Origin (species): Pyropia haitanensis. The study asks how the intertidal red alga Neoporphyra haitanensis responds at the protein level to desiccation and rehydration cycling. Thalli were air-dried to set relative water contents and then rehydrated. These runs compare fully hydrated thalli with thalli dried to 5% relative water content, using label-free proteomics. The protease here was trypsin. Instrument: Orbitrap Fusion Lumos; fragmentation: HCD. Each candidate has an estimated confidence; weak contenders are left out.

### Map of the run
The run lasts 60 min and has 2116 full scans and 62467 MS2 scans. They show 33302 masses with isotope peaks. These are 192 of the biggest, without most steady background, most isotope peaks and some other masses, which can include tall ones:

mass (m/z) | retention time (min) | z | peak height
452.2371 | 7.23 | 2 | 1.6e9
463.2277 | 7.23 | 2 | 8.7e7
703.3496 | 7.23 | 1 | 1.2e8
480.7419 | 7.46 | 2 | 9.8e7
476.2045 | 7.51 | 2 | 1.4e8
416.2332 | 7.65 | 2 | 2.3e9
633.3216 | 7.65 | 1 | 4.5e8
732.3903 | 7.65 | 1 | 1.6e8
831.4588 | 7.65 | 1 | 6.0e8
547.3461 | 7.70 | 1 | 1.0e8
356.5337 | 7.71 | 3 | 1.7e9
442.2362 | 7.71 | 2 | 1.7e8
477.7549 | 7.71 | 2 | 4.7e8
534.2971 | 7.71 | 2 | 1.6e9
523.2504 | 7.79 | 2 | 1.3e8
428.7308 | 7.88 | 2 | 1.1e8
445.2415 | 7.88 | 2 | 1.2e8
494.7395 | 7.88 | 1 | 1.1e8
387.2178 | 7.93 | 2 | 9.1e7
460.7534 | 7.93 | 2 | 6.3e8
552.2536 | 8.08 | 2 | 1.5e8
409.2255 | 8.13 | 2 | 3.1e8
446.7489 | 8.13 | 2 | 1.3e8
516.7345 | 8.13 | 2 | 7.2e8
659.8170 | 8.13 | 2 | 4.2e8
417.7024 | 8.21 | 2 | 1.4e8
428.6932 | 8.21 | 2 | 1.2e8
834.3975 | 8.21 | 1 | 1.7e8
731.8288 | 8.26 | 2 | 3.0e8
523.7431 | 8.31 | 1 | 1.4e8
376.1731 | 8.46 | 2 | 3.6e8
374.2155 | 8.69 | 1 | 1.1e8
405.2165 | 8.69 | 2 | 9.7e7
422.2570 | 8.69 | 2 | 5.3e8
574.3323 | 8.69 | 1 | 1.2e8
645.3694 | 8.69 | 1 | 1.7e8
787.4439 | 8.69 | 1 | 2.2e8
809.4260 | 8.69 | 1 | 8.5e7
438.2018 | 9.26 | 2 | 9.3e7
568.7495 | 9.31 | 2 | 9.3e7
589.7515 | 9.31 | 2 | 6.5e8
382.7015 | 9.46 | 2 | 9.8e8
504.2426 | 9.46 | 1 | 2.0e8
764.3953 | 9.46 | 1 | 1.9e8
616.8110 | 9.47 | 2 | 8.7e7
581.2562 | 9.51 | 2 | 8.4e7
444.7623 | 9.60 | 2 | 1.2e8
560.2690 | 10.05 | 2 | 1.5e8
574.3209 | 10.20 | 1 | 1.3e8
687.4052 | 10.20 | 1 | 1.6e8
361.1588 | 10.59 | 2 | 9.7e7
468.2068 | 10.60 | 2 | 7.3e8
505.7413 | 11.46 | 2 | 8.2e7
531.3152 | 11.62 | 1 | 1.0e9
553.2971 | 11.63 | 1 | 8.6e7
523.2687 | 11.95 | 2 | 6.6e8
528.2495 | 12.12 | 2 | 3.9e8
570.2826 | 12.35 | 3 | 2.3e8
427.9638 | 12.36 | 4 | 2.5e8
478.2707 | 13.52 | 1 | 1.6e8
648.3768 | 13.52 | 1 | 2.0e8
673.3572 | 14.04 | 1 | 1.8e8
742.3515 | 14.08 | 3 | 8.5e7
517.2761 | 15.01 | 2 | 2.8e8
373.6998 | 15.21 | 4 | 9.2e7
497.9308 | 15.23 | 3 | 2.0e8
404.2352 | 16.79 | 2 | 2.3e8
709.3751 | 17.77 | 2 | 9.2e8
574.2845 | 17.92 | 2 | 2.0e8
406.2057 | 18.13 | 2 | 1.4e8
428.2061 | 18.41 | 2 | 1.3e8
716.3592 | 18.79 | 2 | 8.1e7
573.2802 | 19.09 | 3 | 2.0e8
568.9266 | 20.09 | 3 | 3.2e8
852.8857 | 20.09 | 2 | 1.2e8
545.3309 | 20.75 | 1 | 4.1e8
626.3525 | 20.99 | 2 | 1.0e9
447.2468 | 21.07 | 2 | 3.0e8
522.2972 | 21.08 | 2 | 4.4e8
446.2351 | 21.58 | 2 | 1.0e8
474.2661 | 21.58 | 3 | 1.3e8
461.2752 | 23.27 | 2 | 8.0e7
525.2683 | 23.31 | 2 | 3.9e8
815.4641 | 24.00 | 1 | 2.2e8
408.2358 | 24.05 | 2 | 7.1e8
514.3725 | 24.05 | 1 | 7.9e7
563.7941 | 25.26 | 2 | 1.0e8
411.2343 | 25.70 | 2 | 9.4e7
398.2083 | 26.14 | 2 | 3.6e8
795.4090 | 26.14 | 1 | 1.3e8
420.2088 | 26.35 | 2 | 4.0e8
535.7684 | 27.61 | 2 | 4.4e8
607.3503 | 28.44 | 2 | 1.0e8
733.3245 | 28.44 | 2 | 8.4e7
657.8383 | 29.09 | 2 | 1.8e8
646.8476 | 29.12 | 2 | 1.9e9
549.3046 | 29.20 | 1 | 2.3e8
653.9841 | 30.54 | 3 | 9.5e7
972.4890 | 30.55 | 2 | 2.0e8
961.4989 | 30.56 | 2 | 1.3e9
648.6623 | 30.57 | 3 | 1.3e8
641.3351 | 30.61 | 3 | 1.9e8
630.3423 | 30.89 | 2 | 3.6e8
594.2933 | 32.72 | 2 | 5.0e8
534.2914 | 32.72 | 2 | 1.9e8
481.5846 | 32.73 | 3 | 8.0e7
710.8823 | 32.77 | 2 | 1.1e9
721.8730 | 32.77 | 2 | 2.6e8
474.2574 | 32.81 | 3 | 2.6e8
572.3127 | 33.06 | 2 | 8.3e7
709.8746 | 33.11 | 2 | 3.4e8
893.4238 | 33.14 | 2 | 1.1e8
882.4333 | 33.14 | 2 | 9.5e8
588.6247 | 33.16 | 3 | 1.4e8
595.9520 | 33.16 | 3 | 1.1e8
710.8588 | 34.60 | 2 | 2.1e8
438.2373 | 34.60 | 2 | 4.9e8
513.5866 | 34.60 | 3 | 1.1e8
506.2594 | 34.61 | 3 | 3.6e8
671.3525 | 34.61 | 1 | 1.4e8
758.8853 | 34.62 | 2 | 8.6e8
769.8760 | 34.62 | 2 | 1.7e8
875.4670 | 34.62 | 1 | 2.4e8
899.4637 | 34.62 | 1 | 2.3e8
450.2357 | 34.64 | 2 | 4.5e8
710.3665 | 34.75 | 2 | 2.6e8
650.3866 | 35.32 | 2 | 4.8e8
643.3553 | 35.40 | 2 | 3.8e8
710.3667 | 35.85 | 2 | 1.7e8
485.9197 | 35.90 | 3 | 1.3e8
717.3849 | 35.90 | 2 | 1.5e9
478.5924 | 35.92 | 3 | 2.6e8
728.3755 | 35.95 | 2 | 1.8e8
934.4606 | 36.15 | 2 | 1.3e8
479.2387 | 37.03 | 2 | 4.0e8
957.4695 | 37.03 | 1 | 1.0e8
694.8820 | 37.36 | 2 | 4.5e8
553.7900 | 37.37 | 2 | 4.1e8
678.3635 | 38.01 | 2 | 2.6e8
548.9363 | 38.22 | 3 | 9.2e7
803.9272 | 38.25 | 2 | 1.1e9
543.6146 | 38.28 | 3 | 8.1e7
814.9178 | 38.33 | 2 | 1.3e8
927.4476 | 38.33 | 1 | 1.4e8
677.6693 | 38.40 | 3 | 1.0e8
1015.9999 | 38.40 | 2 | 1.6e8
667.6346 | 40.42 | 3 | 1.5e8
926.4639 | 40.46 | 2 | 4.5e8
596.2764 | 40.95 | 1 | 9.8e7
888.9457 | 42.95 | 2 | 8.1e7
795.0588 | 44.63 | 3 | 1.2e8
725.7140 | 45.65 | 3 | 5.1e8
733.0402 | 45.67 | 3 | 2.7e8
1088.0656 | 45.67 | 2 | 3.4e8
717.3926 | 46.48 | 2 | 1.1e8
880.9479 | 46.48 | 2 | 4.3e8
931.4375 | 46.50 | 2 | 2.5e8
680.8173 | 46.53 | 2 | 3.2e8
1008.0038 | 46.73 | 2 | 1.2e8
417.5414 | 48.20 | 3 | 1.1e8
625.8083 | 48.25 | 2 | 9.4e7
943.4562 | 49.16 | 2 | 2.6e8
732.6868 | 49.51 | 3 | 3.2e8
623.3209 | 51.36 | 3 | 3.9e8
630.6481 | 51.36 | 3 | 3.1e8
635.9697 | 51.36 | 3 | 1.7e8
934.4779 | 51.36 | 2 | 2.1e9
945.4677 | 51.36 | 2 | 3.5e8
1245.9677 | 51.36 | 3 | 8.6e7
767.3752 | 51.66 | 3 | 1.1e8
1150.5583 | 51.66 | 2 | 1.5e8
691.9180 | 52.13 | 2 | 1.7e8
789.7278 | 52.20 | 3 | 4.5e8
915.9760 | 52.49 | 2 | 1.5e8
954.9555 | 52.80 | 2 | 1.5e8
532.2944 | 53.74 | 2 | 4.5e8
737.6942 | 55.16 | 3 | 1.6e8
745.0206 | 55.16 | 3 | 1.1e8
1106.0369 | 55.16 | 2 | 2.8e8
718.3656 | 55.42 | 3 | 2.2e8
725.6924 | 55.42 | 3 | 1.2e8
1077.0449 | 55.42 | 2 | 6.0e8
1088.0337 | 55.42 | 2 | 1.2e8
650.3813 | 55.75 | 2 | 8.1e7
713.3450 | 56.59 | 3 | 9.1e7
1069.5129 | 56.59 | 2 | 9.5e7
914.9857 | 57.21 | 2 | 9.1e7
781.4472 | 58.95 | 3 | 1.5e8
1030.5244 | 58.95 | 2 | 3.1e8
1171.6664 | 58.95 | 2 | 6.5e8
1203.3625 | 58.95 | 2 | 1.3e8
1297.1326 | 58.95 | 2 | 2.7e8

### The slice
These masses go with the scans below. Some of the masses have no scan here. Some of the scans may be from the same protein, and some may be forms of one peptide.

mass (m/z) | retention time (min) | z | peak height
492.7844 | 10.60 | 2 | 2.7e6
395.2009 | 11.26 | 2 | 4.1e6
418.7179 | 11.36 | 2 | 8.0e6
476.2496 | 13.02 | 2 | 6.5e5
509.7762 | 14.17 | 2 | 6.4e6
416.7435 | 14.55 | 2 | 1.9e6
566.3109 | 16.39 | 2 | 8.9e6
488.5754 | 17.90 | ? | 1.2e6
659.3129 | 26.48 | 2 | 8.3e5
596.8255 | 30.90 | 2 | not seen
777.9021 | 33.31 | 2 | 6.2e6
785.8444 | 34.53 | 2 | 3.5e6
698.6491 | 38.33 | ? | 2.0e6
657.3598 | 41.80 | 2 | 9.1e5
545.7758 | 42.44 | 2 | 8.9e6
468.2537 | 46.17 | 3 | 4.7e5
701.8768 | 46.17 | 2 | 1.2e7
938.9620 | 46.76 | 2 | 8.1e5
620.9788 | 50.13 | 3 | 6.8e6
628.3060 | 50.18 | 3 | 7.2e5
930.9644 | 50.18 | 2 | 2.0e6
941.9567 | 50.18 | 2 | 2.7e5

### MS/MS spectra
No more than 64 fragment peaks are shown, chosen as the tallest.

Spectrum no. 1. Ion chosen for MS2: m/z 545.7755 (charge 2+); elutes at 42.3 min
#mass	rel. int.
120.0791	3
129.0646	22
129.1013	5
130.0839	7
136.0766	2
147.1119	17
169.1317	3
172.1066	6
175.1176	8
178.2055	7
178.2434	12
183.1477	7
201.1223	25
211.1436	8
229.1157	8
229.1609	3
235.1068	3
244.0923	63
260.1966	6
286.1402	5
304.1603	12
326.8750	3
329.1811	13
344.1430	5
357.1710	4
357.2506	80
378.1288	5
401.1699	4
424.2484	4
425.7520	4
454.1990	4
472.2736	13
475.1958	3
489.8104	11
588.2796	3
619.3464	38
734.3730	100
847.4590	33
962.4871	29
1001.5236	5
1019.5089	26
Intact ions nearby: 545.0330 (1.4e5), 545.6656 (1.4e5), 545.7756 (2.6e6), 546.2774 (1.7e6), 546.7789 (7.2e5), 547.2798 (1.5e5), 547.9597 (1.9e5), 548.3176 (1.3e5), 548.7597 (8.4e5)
Proposed sequence: AGDLDFDPLK
Estimated confidence: firm, 99%
Protein: Uncharacterized protein (I4F81_008238, A0ACC3C6D4, Pyropia yezoensis)
Peak labels: 120.0791 -> imm F; 129.0646 -> b(2); 129.1013 -> y(1)-H2O; 130.0839 -> y(1)-NH3; 147.1119 -> y(1); 183.1477 -> int(PL-CO); 211.1436 -> int(PL); 244.0923 -> b(3); 260.1966 -> y(2); 286.1402 -> int(GDL); 329.1811 -> a(4); 344.1430 -> int(DLD); 357.1710 -> b(4); 357.2506 -> y(3); 378.1288 -> int(DFD); 401.1699 -> int(GDLD); 454.1990 -> b(5)-H2O; 472.2736 -> y(4); 619.3464 -> y(5); 734.3730 -> y(6); 847.4590 -> y(7); 962.4871 -> y(8); 1019.5089 -> y(9)

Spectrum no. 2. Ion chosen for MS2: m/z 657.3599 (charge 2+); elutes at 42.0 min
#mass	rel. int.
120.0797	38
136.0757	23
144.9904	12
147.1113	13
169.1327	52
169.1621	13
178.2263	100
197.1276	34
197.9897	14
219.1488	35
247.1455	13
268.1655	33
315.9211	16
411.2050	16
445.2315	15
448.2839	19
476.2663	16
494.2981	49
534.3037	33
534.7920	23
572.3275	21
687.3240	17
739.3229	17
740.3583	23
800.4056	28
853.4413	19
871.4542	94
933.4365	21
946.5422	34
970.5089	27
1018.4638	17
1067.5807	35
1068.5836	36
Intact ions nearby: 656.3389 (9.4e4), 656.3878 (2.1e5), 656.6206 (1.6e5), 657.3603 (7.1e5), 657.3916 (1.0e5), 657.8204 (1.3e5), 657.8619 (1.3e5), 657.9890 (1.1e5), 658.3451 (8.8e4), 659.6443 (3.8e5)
Proposed sequence: VFPVALDVDNPK
Estimated confidence: firm, 99%
Protein: Magnesium-protoporphyrin IX monomethyl ester [oxidative] cyclase (acsF, Q1XDK9, Pyropia yezoensis)
Peak labels: 120.0797 -> imm F; 147.1113 -> y(1); 219.1488 -> a(2); 247.1455 -> b(2); 268.1655 -> int(PVA); 687.3240 -> y(6); 800.4056 -> y(7); 853.4413 -> y(8)-H2O; 871.4542 -> y(8); 970.5089 -> y(9)

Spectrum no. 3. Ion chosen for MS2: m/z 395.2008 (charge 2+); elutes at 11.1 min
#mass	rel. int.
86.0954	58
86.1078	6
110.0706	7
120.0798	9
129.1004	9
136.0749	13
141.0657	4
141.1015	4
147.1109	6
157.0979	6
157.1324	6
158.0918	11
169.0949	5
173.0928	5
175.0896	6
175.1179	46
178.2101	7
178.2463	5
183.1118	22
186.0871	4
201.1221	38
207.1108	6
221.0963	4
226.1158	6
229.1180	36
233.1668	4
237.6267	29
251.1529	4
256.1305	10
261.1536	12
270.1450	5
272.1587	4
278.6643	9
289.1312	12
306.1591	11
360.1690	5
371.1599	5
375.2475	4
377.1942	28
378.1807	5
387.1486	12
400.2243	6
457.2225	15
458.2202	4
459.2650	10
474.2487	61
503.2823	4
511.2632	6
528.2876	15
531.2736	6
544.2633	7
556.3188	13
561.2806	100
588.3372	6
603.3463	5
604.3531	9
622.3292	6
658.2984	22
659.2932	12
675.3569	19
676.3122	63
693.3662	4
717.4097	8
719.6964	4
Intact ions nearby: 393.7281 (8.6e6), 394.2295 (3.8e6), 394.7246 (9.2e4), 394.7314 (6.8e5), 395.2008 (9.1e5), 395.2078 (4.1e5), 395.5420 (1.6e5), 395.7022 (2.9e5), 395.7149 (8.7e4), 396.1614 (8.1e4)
Proposed sequence: LDSPAMR
Estimated confidence: firm, 99%
Protein: Uncharacterized protein (I4F81_008238, A0ACC3C6D4, Pyropia yezoensis)
Peak labels: 86.0954 -> imm L/I; 158.0918 -> y(1)-NH3; 175.1179 -> y(1); 201.1221 -> a(2); 229.1180 -> b(2); 237.6267 -> y(4)++; 256.1305 -> int(SPA); 289.1312 -> y(2)-NH3; 306.1591 -> y(2); 360.1690 -> y(3)-NH3; 377.1942 -> y(3); 457.2225 -> y(4)-NH3; 474.2487 -> y(4); 544.2633 -> y(5)-NH3; 561.2806 -> y(5); 658.2984 -> y(6)-H2O; 676.3122 -> y(6)

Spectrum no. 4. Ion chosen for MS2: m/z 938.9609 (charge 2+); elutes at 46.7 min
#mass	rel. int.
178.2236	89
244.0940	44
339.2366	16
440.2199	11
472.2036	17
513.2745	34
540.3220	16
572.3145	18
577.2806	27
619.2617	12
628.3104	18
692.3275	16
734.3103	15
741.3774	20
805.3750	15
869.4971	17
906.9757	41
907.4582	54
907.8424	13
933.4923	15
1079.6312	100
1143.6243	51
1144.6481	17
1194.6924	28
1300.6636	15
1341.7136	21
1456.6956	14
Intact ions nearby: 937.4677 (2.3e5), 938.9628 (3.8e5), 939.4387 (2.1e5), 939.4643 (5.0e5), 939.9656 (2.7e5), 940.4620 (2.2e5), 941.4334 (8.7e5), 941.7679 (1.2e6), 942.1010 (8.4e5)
Against scan 1, the neutral mass is about 786.37 Da heavier. Shared peaks include that scan's b(3). Shifted by that mass: scan 1's y(1) to 933.4923 (y(8) here), y(3) to 1143.6243 (y(10) here).
Proposed sequence: AGDLDFDPLKLDSPAM[Oxidation]R
Estimated confidence: good, 90%
Protein: Uncharacterized protein (I4F81_008238, A0ACC3C6D4, Pyropia yezoensis)
Peak labels: 244.0940 -> b(3); 472.2036 -> b(5); 572.3145 -> y(10)++; 577.2806 -> y(5); 619.2617 -> b(6); 628.3104 -> y(6)-CH4SO; 734.3103 -> b(7); 805.3750 -> y(7); 933.4923 -> y(8); 1079.6312 -> y(10)-CH4SO; 1143.6243 -> y(10); 1300.6636 -> b(12); 1341.7136 -> y(12)-CH4SO

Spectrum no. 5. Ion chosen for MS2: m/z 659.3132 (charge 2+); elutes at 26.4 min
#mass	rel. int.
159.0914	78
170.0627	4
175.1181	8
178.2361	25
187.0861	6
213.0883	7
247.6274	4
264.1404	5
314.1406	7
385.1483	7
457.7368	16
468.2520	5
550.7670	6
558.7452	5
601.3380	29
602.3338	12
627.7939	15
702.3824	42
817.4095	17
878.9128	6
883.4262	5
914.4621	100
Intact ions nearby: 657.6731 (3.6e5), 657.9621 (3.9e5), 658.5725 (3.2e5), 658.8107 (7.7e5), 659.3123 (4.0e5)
Proposed sequence: ESWPDTPETVR with an M+1 precursor
Estimated confidence: firm, 99%
Protein: Uncharacterized protein (I4F81_006401, A0ACC3C211, Pyropia yezoensis)
Peak labels: 159.0914 -> imm W; 175.1181 -> y(1); 213.0883 -> int(PD); 385.1483 -> b(3)-H2O; 457.7368 -> y(8)++; 550.7670 -> y(9)++; 601.3380 -> y(5); 702.3824 -> y(6); 817.4095 -> y(7); 914.4621 -> y(8)

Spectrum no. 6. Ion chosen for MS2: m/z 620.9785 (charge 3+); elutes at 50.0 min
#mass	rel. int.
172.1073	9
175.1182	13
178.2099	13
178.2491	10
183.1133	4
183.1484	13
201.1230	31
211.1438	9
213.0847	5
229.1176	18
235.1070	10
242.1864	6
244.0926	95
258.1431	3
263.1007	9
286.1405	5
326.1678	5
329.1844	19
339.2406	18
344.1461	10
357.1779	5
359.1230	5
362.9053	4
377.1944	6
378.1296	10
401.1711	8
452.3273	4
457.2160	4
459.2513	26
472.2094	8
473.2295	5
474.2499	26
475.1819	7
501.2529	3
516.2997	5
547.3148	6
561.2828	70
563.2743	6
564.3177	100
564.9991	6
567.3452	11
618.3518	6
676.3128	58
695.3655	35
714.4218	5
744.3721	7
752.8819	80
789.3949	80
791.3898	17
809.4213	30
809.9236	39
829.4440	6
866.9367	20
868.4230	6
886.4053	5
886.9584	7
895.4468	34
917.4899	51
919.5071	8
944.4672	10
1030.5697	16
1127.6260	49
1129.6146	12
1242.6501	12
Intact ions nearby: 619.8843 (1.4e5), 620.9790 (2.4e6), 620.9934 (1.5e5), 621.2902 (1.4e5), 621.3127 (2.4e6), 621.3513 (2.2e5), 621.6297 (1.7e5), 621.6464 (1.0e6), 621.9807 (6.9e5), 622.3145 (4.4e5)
Compared with scan 4, the neutral mass is about 15.99 Da lighter. Shared peaks include scan 4's b(3) and b(5). Shifted by that mass, divided by the ion's charge: that scan's y(5) to 561.2828, y(7) to 789.3949, y(8) to 917.4899, y(10) to 1127.6260, y(10)++ to 564.3177.
Proposed sequence: AGDLDFDPLKLDSPAMR
Estimated confidence: firm, 99%
Protein: Uncharacterized protein (I4F81_008238, A0ACC3C6D4, Pyropia yezoensis)
Peak labels: 175.1182 -> y(1); 183.1484 -> int(PL-CO); 211.1438 -> int(PL); 229.1176 -> y(4)-NH3++; 242.1864 -> int(LK); 244.0926 -> b(3); 286.1405 -> int(GDL); 329.1844 -> a(4); 339.2406 -> int(PLK); 344.1461 -> int(DLD); 357.1779 -> b(4); 377.1944 -> y(3); 378.1296 -> int(DFD); 401.1711 -> int(GDLD); 452.3273 -> int(PLKL); 459.2513 -> y(8)++; 472.2094 -> b(5); 474.2499 -> y(4); 475.1819 -> int(DFDP); 561.2828 -> y(5); 564.3177 -> y(10)++; 676.3128 -> y(6); 695.3655 -> y(12)++; 744.3721 -> y(13)-NH3++; 752.8819 -> y(13)++; 789.3949 -> y(7); 809.4213 -> y(14)++; 809.9236 -> y(14)++ isotope; 866.9367 -> y(15)++; 895.4468 -> y(16)++; 917.4899 -> y(8); 1030.5697 -> y(9); 1127.6260 -> y(10); 1242.6501 -> y(11)

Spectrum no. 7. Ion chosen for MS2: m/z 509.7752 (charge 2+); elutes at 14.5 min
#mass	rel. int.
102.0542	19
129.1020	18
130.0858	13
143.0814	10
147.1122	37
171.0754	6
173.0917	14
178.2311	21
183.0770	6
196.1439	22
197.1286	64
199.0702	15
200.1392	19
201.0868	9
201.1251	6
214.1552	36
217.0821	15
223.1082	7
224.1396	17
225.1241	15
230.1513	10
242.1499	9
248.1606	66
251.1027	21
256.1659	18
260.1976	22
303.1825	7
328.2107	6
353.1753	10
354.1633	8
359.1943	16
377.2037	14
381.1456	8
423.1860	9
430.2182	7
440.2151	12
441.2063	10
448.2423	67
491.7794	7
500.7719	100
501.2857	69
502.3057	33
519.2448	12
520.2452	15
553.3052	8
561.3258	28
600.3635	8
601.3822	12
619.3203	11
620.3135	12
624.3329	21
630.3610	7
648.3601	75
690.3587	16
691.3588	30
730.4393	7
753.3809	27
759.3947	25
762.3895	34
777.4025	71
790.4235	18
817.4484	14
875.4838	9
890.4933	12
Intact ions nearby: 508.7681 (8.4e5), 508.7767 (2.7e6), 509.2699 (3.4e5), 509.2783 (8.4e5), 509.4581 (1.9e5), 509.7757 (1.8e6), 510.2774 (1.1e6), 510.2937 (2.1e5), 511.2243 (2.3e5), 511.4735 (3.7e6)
Proposed sequence: QLESIAETK
Estimated confidence: firm, 99%
Protein: Large ribosomal subunit protein uL11c (rpl11, M9PS16, Pyropia haitanensis)
Peak labels: 102.0542 -> imm E; 129.1020 -> y(1)-H2O; 130.0858 -> y(1)-NH3; 147.1122 -> y(1); 173.0917 -> int(AE-CO); 183.0770 -> int(AE-H2O); 199.0702 -> int(ES-H2O); 201.0868 -> int(AE); 201.1251 -> int(SI); 214.1552 -> a(2); 217.0821 -> int(ES); 224.1396 -> b(2)-H2O; 225.1241 -> b(2)-NH3; 230.1513 -> y(2)-H2O; 242.1499 -> b(2); 248.1606 -> y(2); 354.1633 -> b(3)-NH3; 359.1943 -> y(3)-H2O; 377.2037 -> y(3); 440.2151 -> b(4)-H2O; 441.2063 -> b(4)-NH3; 448.2423 -> y(4); 500.7719 -> precursor-H2O++; 553.3052 -> b(5)-H2O; 561.3258 -> y(5); 624.3329 -> b(6)-H2O; 648.3601 -> y(6); 753.3809 -> b(7)-H2O; 759.3947 -> y(7)-H2O; 777.4025 -> y(7); 890.4933 -> y(8)

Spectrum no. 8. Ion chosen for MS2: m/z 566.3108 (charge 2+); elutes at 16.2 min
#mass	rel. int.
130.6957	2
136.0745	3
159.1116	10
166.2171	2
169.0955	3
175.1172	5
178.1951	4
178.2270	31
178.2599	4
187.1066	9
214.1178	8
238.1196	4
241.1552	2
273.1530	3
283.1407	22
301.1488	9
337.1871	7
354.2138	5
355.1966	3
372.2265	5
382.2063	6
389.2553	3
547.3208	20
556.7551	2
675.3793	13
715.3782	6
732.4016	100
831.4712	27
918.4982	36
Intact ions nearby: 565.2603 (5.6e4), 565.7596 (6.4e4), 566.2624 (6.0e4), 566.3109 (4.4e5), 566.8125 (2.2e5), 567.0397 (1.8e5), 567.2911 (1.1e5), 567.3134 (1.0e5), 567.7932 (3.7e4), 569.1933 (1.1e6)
Proposed sequence: GGVSVGQGTLTR
Estimated confidence: firm, 99%
Protein: Cytochrome b6 (petB, Q1XDE6, Pyropia yezoensis)
Peak labels: 159.1116 -> int(VS-CO); 169.0955 -> int(VS-H2O); 175.1172 -> y(1); 187.1066 -> int(VS); 214.1178 -> b(3); 283.1407 -> b(4)-H2O; 301.1488 -> b(4); 372.2265 -> y(3)-NH3; 382.2063 -> b(5)-H2O; 389.2553 -> y(3); 547.3208 -> y(5); 675.3793 -> y(6); 715.3782 -> y(7)-NH3; 732.4016 -> y(7); 831.4712 -> y(8); 918.4982 -> y(9)

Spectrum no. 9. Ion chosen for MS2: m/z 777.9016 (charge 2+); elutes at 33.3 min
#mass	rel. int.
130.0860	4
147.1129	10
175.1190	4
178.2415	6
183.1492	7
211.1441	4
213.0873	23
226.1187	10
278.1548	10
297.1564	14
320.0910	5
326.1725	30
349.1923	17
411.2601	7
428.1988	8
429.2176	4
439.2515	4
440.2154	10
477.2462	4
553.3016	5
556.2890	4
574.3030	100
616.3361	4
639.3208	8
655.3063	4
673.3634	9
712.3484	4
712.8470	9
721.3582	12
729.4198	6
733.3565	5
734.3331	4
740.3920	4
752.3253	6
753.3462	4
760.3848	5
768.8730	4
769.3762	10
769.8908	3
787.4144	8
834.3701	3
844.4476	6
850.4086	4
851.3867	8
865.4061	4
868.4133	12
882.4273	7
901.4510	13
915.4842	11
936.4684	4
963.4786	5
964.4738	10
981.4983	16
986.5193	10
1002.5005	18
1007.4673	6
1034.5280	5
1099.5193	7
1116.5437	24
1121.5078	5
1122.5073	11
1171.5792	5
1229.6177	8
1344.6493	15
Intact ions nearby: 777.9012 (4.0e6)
Proposed sequence: LPDLNTNNVPQAMK
Estimated confidence: firm, 99%
Protein: Large ribosomal subunit protein uL11c (rpl11, M9PS16, Pyropia haitanensis)
Peak labels: 130.0860 -> y(1)-NH3; 147.1129 -> y(1); 183.1492 -> a(2); 211.1441 -> b(2); 213.0873 -> int(PD); 226.1187 -> int(PQ); 278.1548 -> y(2); 297.1564 -> int(PQA); 326.1725 -> b(3); 349.1923 -> y(3); 411.2601 -> a(4); 428.1988 -> int(PQAM); 439.2515 -> b(4); 440.2154 -> int(PDLN); 477.2462 -> y(4); 553.3016 -> b(5); 574.3030 -> y(5); 655.3063 -> int(PDLNTN); 673.3634 -> y(6); 712.3484 -> y(13)-H2O++; 712.8470 -> y(13)-NH3++; 721.3582 -> y(13)++; 769.3762 -> precursor-NH3++; 787.4144 -> y(7); 865.4061 -> b(8)-NH3; 882.4273 -> b(8); 901.4510 -> y(8); 963.4786 -> b(9)-H2O; 964.4738 -> b(9)-NH3; 981.4983 -> b(9); 1002.5005 -> y(9); 1099.5193 -> y(10)-NH3; 1116.5437 -> y(10); 1229.6177 -> y(11); 1344.6493 -> y(12)

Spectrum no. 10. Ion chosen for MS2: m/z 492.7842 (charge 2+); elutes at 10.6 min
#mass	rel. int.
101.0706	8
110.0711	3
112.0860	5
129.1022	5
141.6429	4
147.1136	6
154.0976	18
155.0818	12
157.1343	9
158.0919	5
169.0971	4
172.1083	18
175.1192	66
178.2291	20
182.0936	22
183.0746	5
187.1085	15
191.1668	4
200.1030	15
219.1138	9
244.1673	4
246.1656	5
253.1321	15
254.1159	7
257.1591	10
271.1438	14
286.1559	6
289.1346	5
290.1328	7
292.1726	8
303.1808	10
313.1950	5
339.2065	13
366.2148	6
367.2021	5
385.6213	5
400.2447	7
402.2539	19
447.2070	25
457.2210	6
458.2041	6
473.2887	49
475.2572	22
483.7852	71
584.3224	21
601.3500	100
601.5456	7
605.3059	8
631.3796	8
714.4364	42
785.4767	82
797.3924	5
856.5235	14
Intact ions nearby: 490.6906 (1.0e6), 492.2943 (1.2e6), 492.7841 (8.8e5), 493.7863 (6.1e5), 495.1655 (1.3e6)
Proposed sequence: QAAIQAVQR
Estimated confidence: firm, 99%
Protein: Pyruvate dehydrogenase E1 component subunit alpha (odpA, M9PQP1, Pyropia haitanensis)
Peak labels: 101.0706 -> a(1); 158.0919 -> y(1)-NH3; 172.1083 -> a(2); 175.1192 -> y(1); 182.0936 -> b(2)-H2O; 183.0746 -> b(2)-NH3; 200.1030 -> b(2); 253.1321 -> b(3)-H2O; 254.1159 -> b(3)-NH3; 271.1438 -> b(3); 286.1559 -> y(2)-NH3; 303.1808 -> y(2); 366.2148 -> b(4)-H2O; 367.2021 -> b(4)-NH3; 402.2539 -> y(3); 473.2887 -> y(4); 483.7852 -> precursor-H2O++; 584.3224 -> y(5)-NH3; 601.3500 -> y(5); 714.4364 -> y(6); 785.4767 -> y(7); 856.5235 -> y(8)

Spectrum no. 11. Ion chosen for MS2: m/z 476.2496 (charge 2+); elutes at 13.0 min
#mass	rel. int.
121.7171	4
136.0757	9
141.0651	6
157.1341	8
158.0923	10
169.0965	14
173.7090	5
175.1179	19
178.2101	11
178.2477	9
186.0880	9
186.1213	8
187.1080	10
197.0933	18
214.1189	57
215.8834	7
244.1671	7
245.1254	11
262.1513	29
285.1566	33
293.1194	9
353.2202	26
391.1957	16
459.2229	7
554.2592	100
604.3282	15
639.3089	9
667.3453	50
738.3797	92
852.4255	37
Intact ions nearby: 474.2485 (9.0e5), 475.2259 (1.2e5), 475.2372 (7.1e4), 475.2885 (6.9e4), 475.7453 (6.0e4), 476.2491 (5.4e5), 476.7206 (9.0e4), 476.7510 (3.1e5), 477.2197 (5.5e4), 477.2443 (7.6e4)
Proposed sequence: VNAIYESR
Estimated confidence: firm, 99%
Protein: Uncharacterized protein (I4F81_006401, A0ACC3C211, Pyropia yezoensis)
Peak labels: 136.0757 -> imm Y; 158.0923 -> y(1)-NH3; 175.1179 -> y(1); 186.0880 -> int(NA); 186.1213 -> a(2); 197.0933 -> b(2)-NH3; 214.1189 -> b(2); 245.1254 -> y(2)-NH3; 262.1513 -> y(2); 285.1566 -> b(3); 391.1957 -> y(3); 554.2592 -> y(4); 667.3453 -> y(5); 738.3797 -> y(6); 852.4255 -> y(7)

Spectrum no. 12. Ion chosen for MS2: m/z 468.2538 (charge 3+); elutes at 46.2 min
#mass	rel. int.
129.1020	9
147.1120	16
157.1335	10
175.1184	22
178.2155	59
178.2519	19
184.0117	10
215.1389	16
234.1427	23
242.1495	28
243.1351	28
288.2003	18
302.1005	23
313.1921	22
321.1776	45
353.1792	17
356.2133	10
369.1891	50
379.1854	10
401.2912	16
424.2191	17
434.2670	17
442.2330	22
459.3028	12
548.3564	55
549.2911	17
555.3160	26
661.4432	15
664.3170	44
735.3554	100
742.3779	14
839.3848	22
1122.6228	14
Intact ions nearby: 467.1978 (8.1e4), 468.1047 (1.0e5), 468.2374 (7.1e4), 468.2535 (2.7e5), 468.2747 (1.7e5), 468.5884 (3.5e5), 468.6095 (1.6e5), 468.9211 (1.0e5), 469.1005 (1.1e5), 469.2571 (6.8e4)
Proposed sequence: LEIQAIADDISSK
Estimated confidence: firm, 99%
Protein: Cytochrome b6 (petB, Q1XDE6, Pyropia yezoensis)
Peak labels: 129.1020 -> y(1)-H2O; 147.1120 -> y(1); 215.1389 -> a(2); 234.1427 -> y(2); 242.1495 -> int(IQ); 243.1351 -> b(2); 302.1005 -> int(ADD); 321.1776 -> y(3); 434.2670 -> y(4); 442.2330 -> int(EIQA); 549.2911 -> y(5); 555.3160 -> b(5); 664.3170 -> y(6); 735.3554 -> y(7)
Probable co-eluting peptide: DKLEQQLFLIR (3+, m/z 468.27): 175.1184 -> y(1); 401.2912 -> y(3); 548.3564 -> y(4); 661.4432 -> y(5); 742.3779 -> b(6)

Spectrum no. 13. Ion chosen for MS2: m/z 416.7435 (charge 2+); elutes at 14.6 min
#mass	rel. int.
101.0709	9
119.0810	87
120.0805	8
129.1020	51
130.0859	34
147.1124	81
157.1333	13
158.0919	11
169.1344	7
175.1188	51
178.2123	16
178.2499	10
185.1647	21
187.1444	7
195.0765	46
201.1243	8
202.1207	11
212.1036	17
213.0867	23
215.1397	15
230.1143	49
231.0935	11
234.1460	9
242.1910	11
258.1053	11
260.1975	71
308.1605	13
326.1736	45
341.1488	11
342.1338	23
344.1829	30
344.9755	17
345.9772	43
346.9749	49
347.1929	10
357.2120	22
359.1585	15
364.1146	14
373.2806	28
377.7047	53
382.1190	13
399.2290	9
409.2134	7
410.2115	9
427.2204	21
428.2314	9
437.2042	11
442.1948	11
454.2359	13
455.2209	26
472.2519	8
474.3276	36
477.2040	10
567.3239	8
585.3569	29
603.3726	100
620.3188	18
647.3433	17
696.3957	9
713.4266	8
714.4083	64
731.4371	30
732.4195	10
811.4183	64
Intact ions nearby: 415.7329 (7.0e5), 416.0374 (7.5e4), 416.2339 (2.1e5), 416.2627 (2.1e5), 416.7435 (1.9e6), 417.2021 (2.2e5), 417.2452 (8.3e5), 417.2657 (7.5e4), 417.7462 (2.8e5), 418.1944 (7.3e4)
Proposed sequence: TQETLLK
Estimated confidence: firm, 99%
Protein: Uncharacterized protein (I4F81_002672, A0ACC3BQT0, Pyropia yezoensis)
Peak labels: 101.0709 -> imm Q; 129.1020 -> y(1)-H2O; 130.0859 -> y(1)-NH3; 147.1124 -> y(1); 187.1444 -> int(TL-CO); 202.1207 -> a(2); 212.1036 -> b(2)-H2O; 213.0867 -> b(2)-NH3; 215.1397 -> int(TL); 230.1143 -> b(2); 260.1975 -> y(2); 326.1736 -> int(ETL-H2O); 341.1488 -> b(3)-H2O; 342.1338 -> b(3)-NH3; 344.1829 -> int(ETL); 357.2120 -> y(6)-H2O++; 359.1585 -> b(3); 373.2806 -> y(3); 442.1948 -> b(4)-H2O; 474.3276 -> y(4); 585.3569 -> y(5)-H2O; 603.3726 -> y(5); 713.4266 -> y(6)-H2O; 714.4083 -> y(6)-NH3; 731.4371 -> y(6)

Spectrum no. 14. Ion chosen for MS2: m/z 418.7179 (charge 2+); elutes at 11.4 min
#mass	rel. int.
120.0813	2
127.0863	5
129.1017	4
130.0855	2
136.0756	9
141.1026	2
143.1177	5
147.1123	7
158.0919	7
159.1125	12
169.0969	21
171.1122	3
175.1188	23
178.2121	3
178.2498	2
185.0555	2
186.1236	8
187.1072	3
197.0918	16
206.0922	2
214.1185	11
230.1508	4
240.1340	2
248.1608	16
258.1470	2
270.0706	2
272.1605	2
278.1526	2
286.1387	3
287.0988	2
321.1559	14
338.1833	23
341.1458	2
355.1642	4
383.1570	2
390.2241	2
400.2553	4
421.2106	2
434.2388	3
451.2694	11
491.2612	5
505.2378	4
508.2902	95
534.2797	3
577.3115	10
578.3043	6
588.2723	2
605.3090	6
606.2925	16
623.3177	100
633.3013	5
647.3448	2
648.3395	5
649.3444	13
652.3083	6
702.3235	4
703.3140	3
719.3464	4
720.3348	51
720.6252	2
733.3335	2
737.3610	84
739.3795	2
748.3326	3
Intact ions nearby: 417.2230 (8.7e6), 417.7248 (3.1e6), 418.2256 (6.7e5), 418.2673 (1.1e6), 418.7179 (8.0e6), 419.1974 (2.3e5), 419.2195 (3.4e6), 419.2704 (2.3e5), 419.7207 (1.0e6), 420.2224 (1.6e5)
Proposed sequence: unknown

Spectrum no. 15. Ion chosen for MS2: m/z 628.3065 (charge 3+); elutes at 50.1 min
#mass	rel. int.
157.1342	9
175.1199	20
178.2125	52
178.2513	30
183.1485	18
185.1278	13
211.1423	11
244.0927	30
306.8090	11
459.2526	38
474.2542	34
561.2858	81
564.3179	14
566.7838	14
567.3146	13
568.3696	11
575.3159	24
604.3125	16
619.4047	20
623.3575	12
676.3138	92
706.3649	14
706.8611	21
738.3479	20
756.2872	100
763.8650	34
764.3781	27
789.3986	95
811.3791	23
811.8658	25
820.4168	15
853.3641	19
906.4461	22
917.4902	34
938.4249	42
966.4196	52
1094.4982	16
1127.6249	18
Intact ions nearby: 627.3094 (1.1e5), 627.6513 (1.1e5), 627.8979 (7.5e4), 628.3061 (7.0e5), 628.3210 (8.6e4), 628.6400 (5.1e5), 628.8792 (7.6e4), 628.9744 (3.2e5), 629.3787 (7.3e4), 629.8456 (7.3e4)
Relative to scan 6, this peptide measures about 21.98 Da heavier. Shared peaks include that scan's y(4), y(5), y(6), y(7), y(8), y(8)++, y(10) and y(10)++. Moved by the same mass, divided by the ion's charge: scan 6's y(12)++ to 706.3649, y(13)++ to 763.8650, y(14)++ to 820.4168, y(16)++ to 906.4461.
Proposed sequence: AGDLDFDPLKLDSPAMR with a sodium ion in place of a proton (+21.982 Da); the site is not settled
Estimated confidence: good, 90%
Protein: Uncharacterized protein (I4F81_008238, A0ACC3C6D4, Pyropia yezoensis)
Peak labels: 175.1199 -> y(1); 244.0927 -> b(3); 459.2526 -> y(8)++; 474.2542 -> y(4); 561.2858 -> y(5); 564.3179 -> y(10)++; 604.3125 -> b(11)++; 676.3138 -> y(6); 706.3649 -> y(12)++; 706.8611 -> y(12)++ isotope; 756.2872 -> b(7); 763.8650 -> y(13)++; 789.3986 -> y(7); 820.4168 -> y(14)++; 906.4461 -> y(16)++; 917.4902 -> y(8); 938.4249 -> a(9); 966.4196 -> b(9); 1094.4982 -> b(10); 1127.6249 -> y(10)

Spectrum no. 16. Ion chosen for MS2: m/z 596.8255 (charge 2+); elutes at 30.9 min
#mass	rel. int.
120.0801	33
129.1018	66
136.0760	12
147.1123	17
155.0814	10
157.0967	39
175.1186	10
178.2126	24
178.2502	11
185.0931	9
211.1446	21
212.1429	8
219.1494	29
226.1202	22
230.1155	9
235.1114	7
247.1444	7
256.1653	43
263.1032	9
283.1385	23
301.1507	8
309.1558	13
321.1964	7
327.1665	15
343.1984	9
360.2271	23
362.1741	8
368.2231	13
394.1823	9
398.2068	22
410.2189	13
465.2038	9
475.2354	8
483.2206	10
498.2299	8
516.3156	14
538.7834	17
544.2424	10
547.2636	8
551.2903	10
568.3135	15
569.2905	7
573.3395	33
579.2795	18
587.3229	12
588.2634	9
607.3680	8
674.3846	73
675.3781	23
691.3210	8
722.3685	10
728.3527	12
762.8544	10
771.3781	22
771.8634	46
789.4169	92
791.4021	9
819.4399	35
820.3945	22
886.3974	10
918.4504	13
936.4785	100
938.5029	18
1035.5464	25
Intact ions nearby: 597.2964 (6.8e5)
Proposed sequence: GVVFDTGGVNVK with an M+1 precursor
Estimated confidence: firm, 99%
Protein: Uncharacterized protein (I4F81_002146, A0ACC3BP15, Pyropia yezoensis)
Peak labels: 120.0801 -> imm F; 129.1018 -> a(2); 147.1123 -> y(1); 157.0967 -> b(2); 219.1494 -> int(VF-CO); 247.1444 -> int(VF); 256.1653 -> b(3); 263.1032 -> int(FD); 343.1984 -> y(3)-NH3; 360.2271 -> y(3); 362.1741 -> int(VFD); 516.3156 -> y(5); 573.3395 -> y(6); 587.3229 -> precursor-H2O++; 674.3846 -> y(7); 789.4169 -> y(8); 936.4785 -> y(9); 1035.5464 -> y(10)

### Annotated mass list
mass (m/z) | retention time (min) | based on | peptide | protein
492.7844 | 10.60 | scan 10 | QAAIQAVQR | odpA
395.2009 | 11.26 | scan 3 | LDSPAMR | Uncharacterized protein (A0ACC3C6D4)
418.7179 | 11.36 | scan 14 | unlabelled | -
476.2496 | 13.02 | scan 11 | VNAIYESR | Uncharacterized protein (A0ACC3C211)
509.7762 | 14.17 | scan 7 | QLESIAETK | rpl11
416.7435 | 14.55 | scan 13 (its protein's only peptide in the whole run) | TQETLLK | Uncharacterized protein (A0ACC3BQT0) (rests on one peptide)
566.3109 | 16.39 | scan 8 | GGVSVGQGTLTR | petB
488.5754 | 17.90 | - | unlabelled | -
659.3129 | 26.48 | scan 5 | ESWPDTPETVR with an M+1 precursor | Uncharacterized protein (A0ACC3C211)
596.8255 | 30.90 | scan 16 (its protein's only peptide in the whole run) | GVVFDTGGVNVK with an M+1 precursor | Uncharacterized protein (A0ACC3BP15) (rests on one peptide)
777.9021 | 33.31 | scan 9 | LPDLNTNNVPQAMK | rpl11
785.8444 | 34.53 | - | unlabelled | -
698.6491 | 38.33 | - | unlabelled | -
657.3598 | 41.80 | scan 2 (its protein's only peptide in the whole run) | VFPVALDVDNPK | acsF (rests on one peptide)
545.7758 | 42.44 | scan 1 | AGDLDFDPLK | Uncharacterized protein (A0ACC3C6D4)
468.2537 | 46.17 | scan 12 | LEIQAIADDISSK | petB
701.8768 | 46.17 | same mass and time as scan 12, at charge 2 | LEIQAIADDISSK | petB
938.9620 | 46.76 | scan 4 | AGDLDFDPLKLDSPAM[Oxidation]R | Uncharacterized protein (A0ACC3C6D4)
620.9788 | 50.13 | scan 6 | AGDLDFDPLKLDSPAMR | Uncharacterized protein (A0ACC3C6D4)
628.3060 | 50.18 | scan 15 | AGDLDFDPLKLDSPAMR, carrying a sodium ion in place of a proton (+21.982 Da) at an undetermined site | Uncharacterized protein (A0ACC3C6D4)
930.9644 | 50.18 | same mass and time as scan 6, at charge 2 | AGDLDFDPLKLDSPAMR | Uncharacterized protein (A0ACC3C6D4)
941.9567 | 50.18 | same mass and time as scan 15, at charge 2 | AGDLDFDPLKLDSPAMR and a sodium ion in place of a proton (+21.982 Da), position not fixed by the fragments | Uncharacterized protein (A0ACC3C6D4)

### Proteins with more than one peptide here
- Scans 1, 3, 4, 6 and 15: 3 peptides of Uncharacterized protein (I4F81_008238, A0ACC3C6D4, Pyropia yezoensis). These scans cover residues 195-211 of its 247 residues.
- Scans 5 and 11: 2 peptides of Uncharacterized protein (I4F81_006401, A0ACC3C211, Pyropia yezoensis). These scans cover residues 101-108 and 236-246 of its 461 residues.
- Scans 7 and 9: 2 peptides of Large ribosomal subunit protein uL11c (rpl11, M9PS16, Pyropia haitanensis). These scans cover residues 104-126 of its 141 residues.
- Scans 8 and 12: 2 peptides of Cytochrome b6 (petB, Q1XDE6, Pyropia yezoensis). These scans cover residues 12-24 and 171-182 of its 215 residues.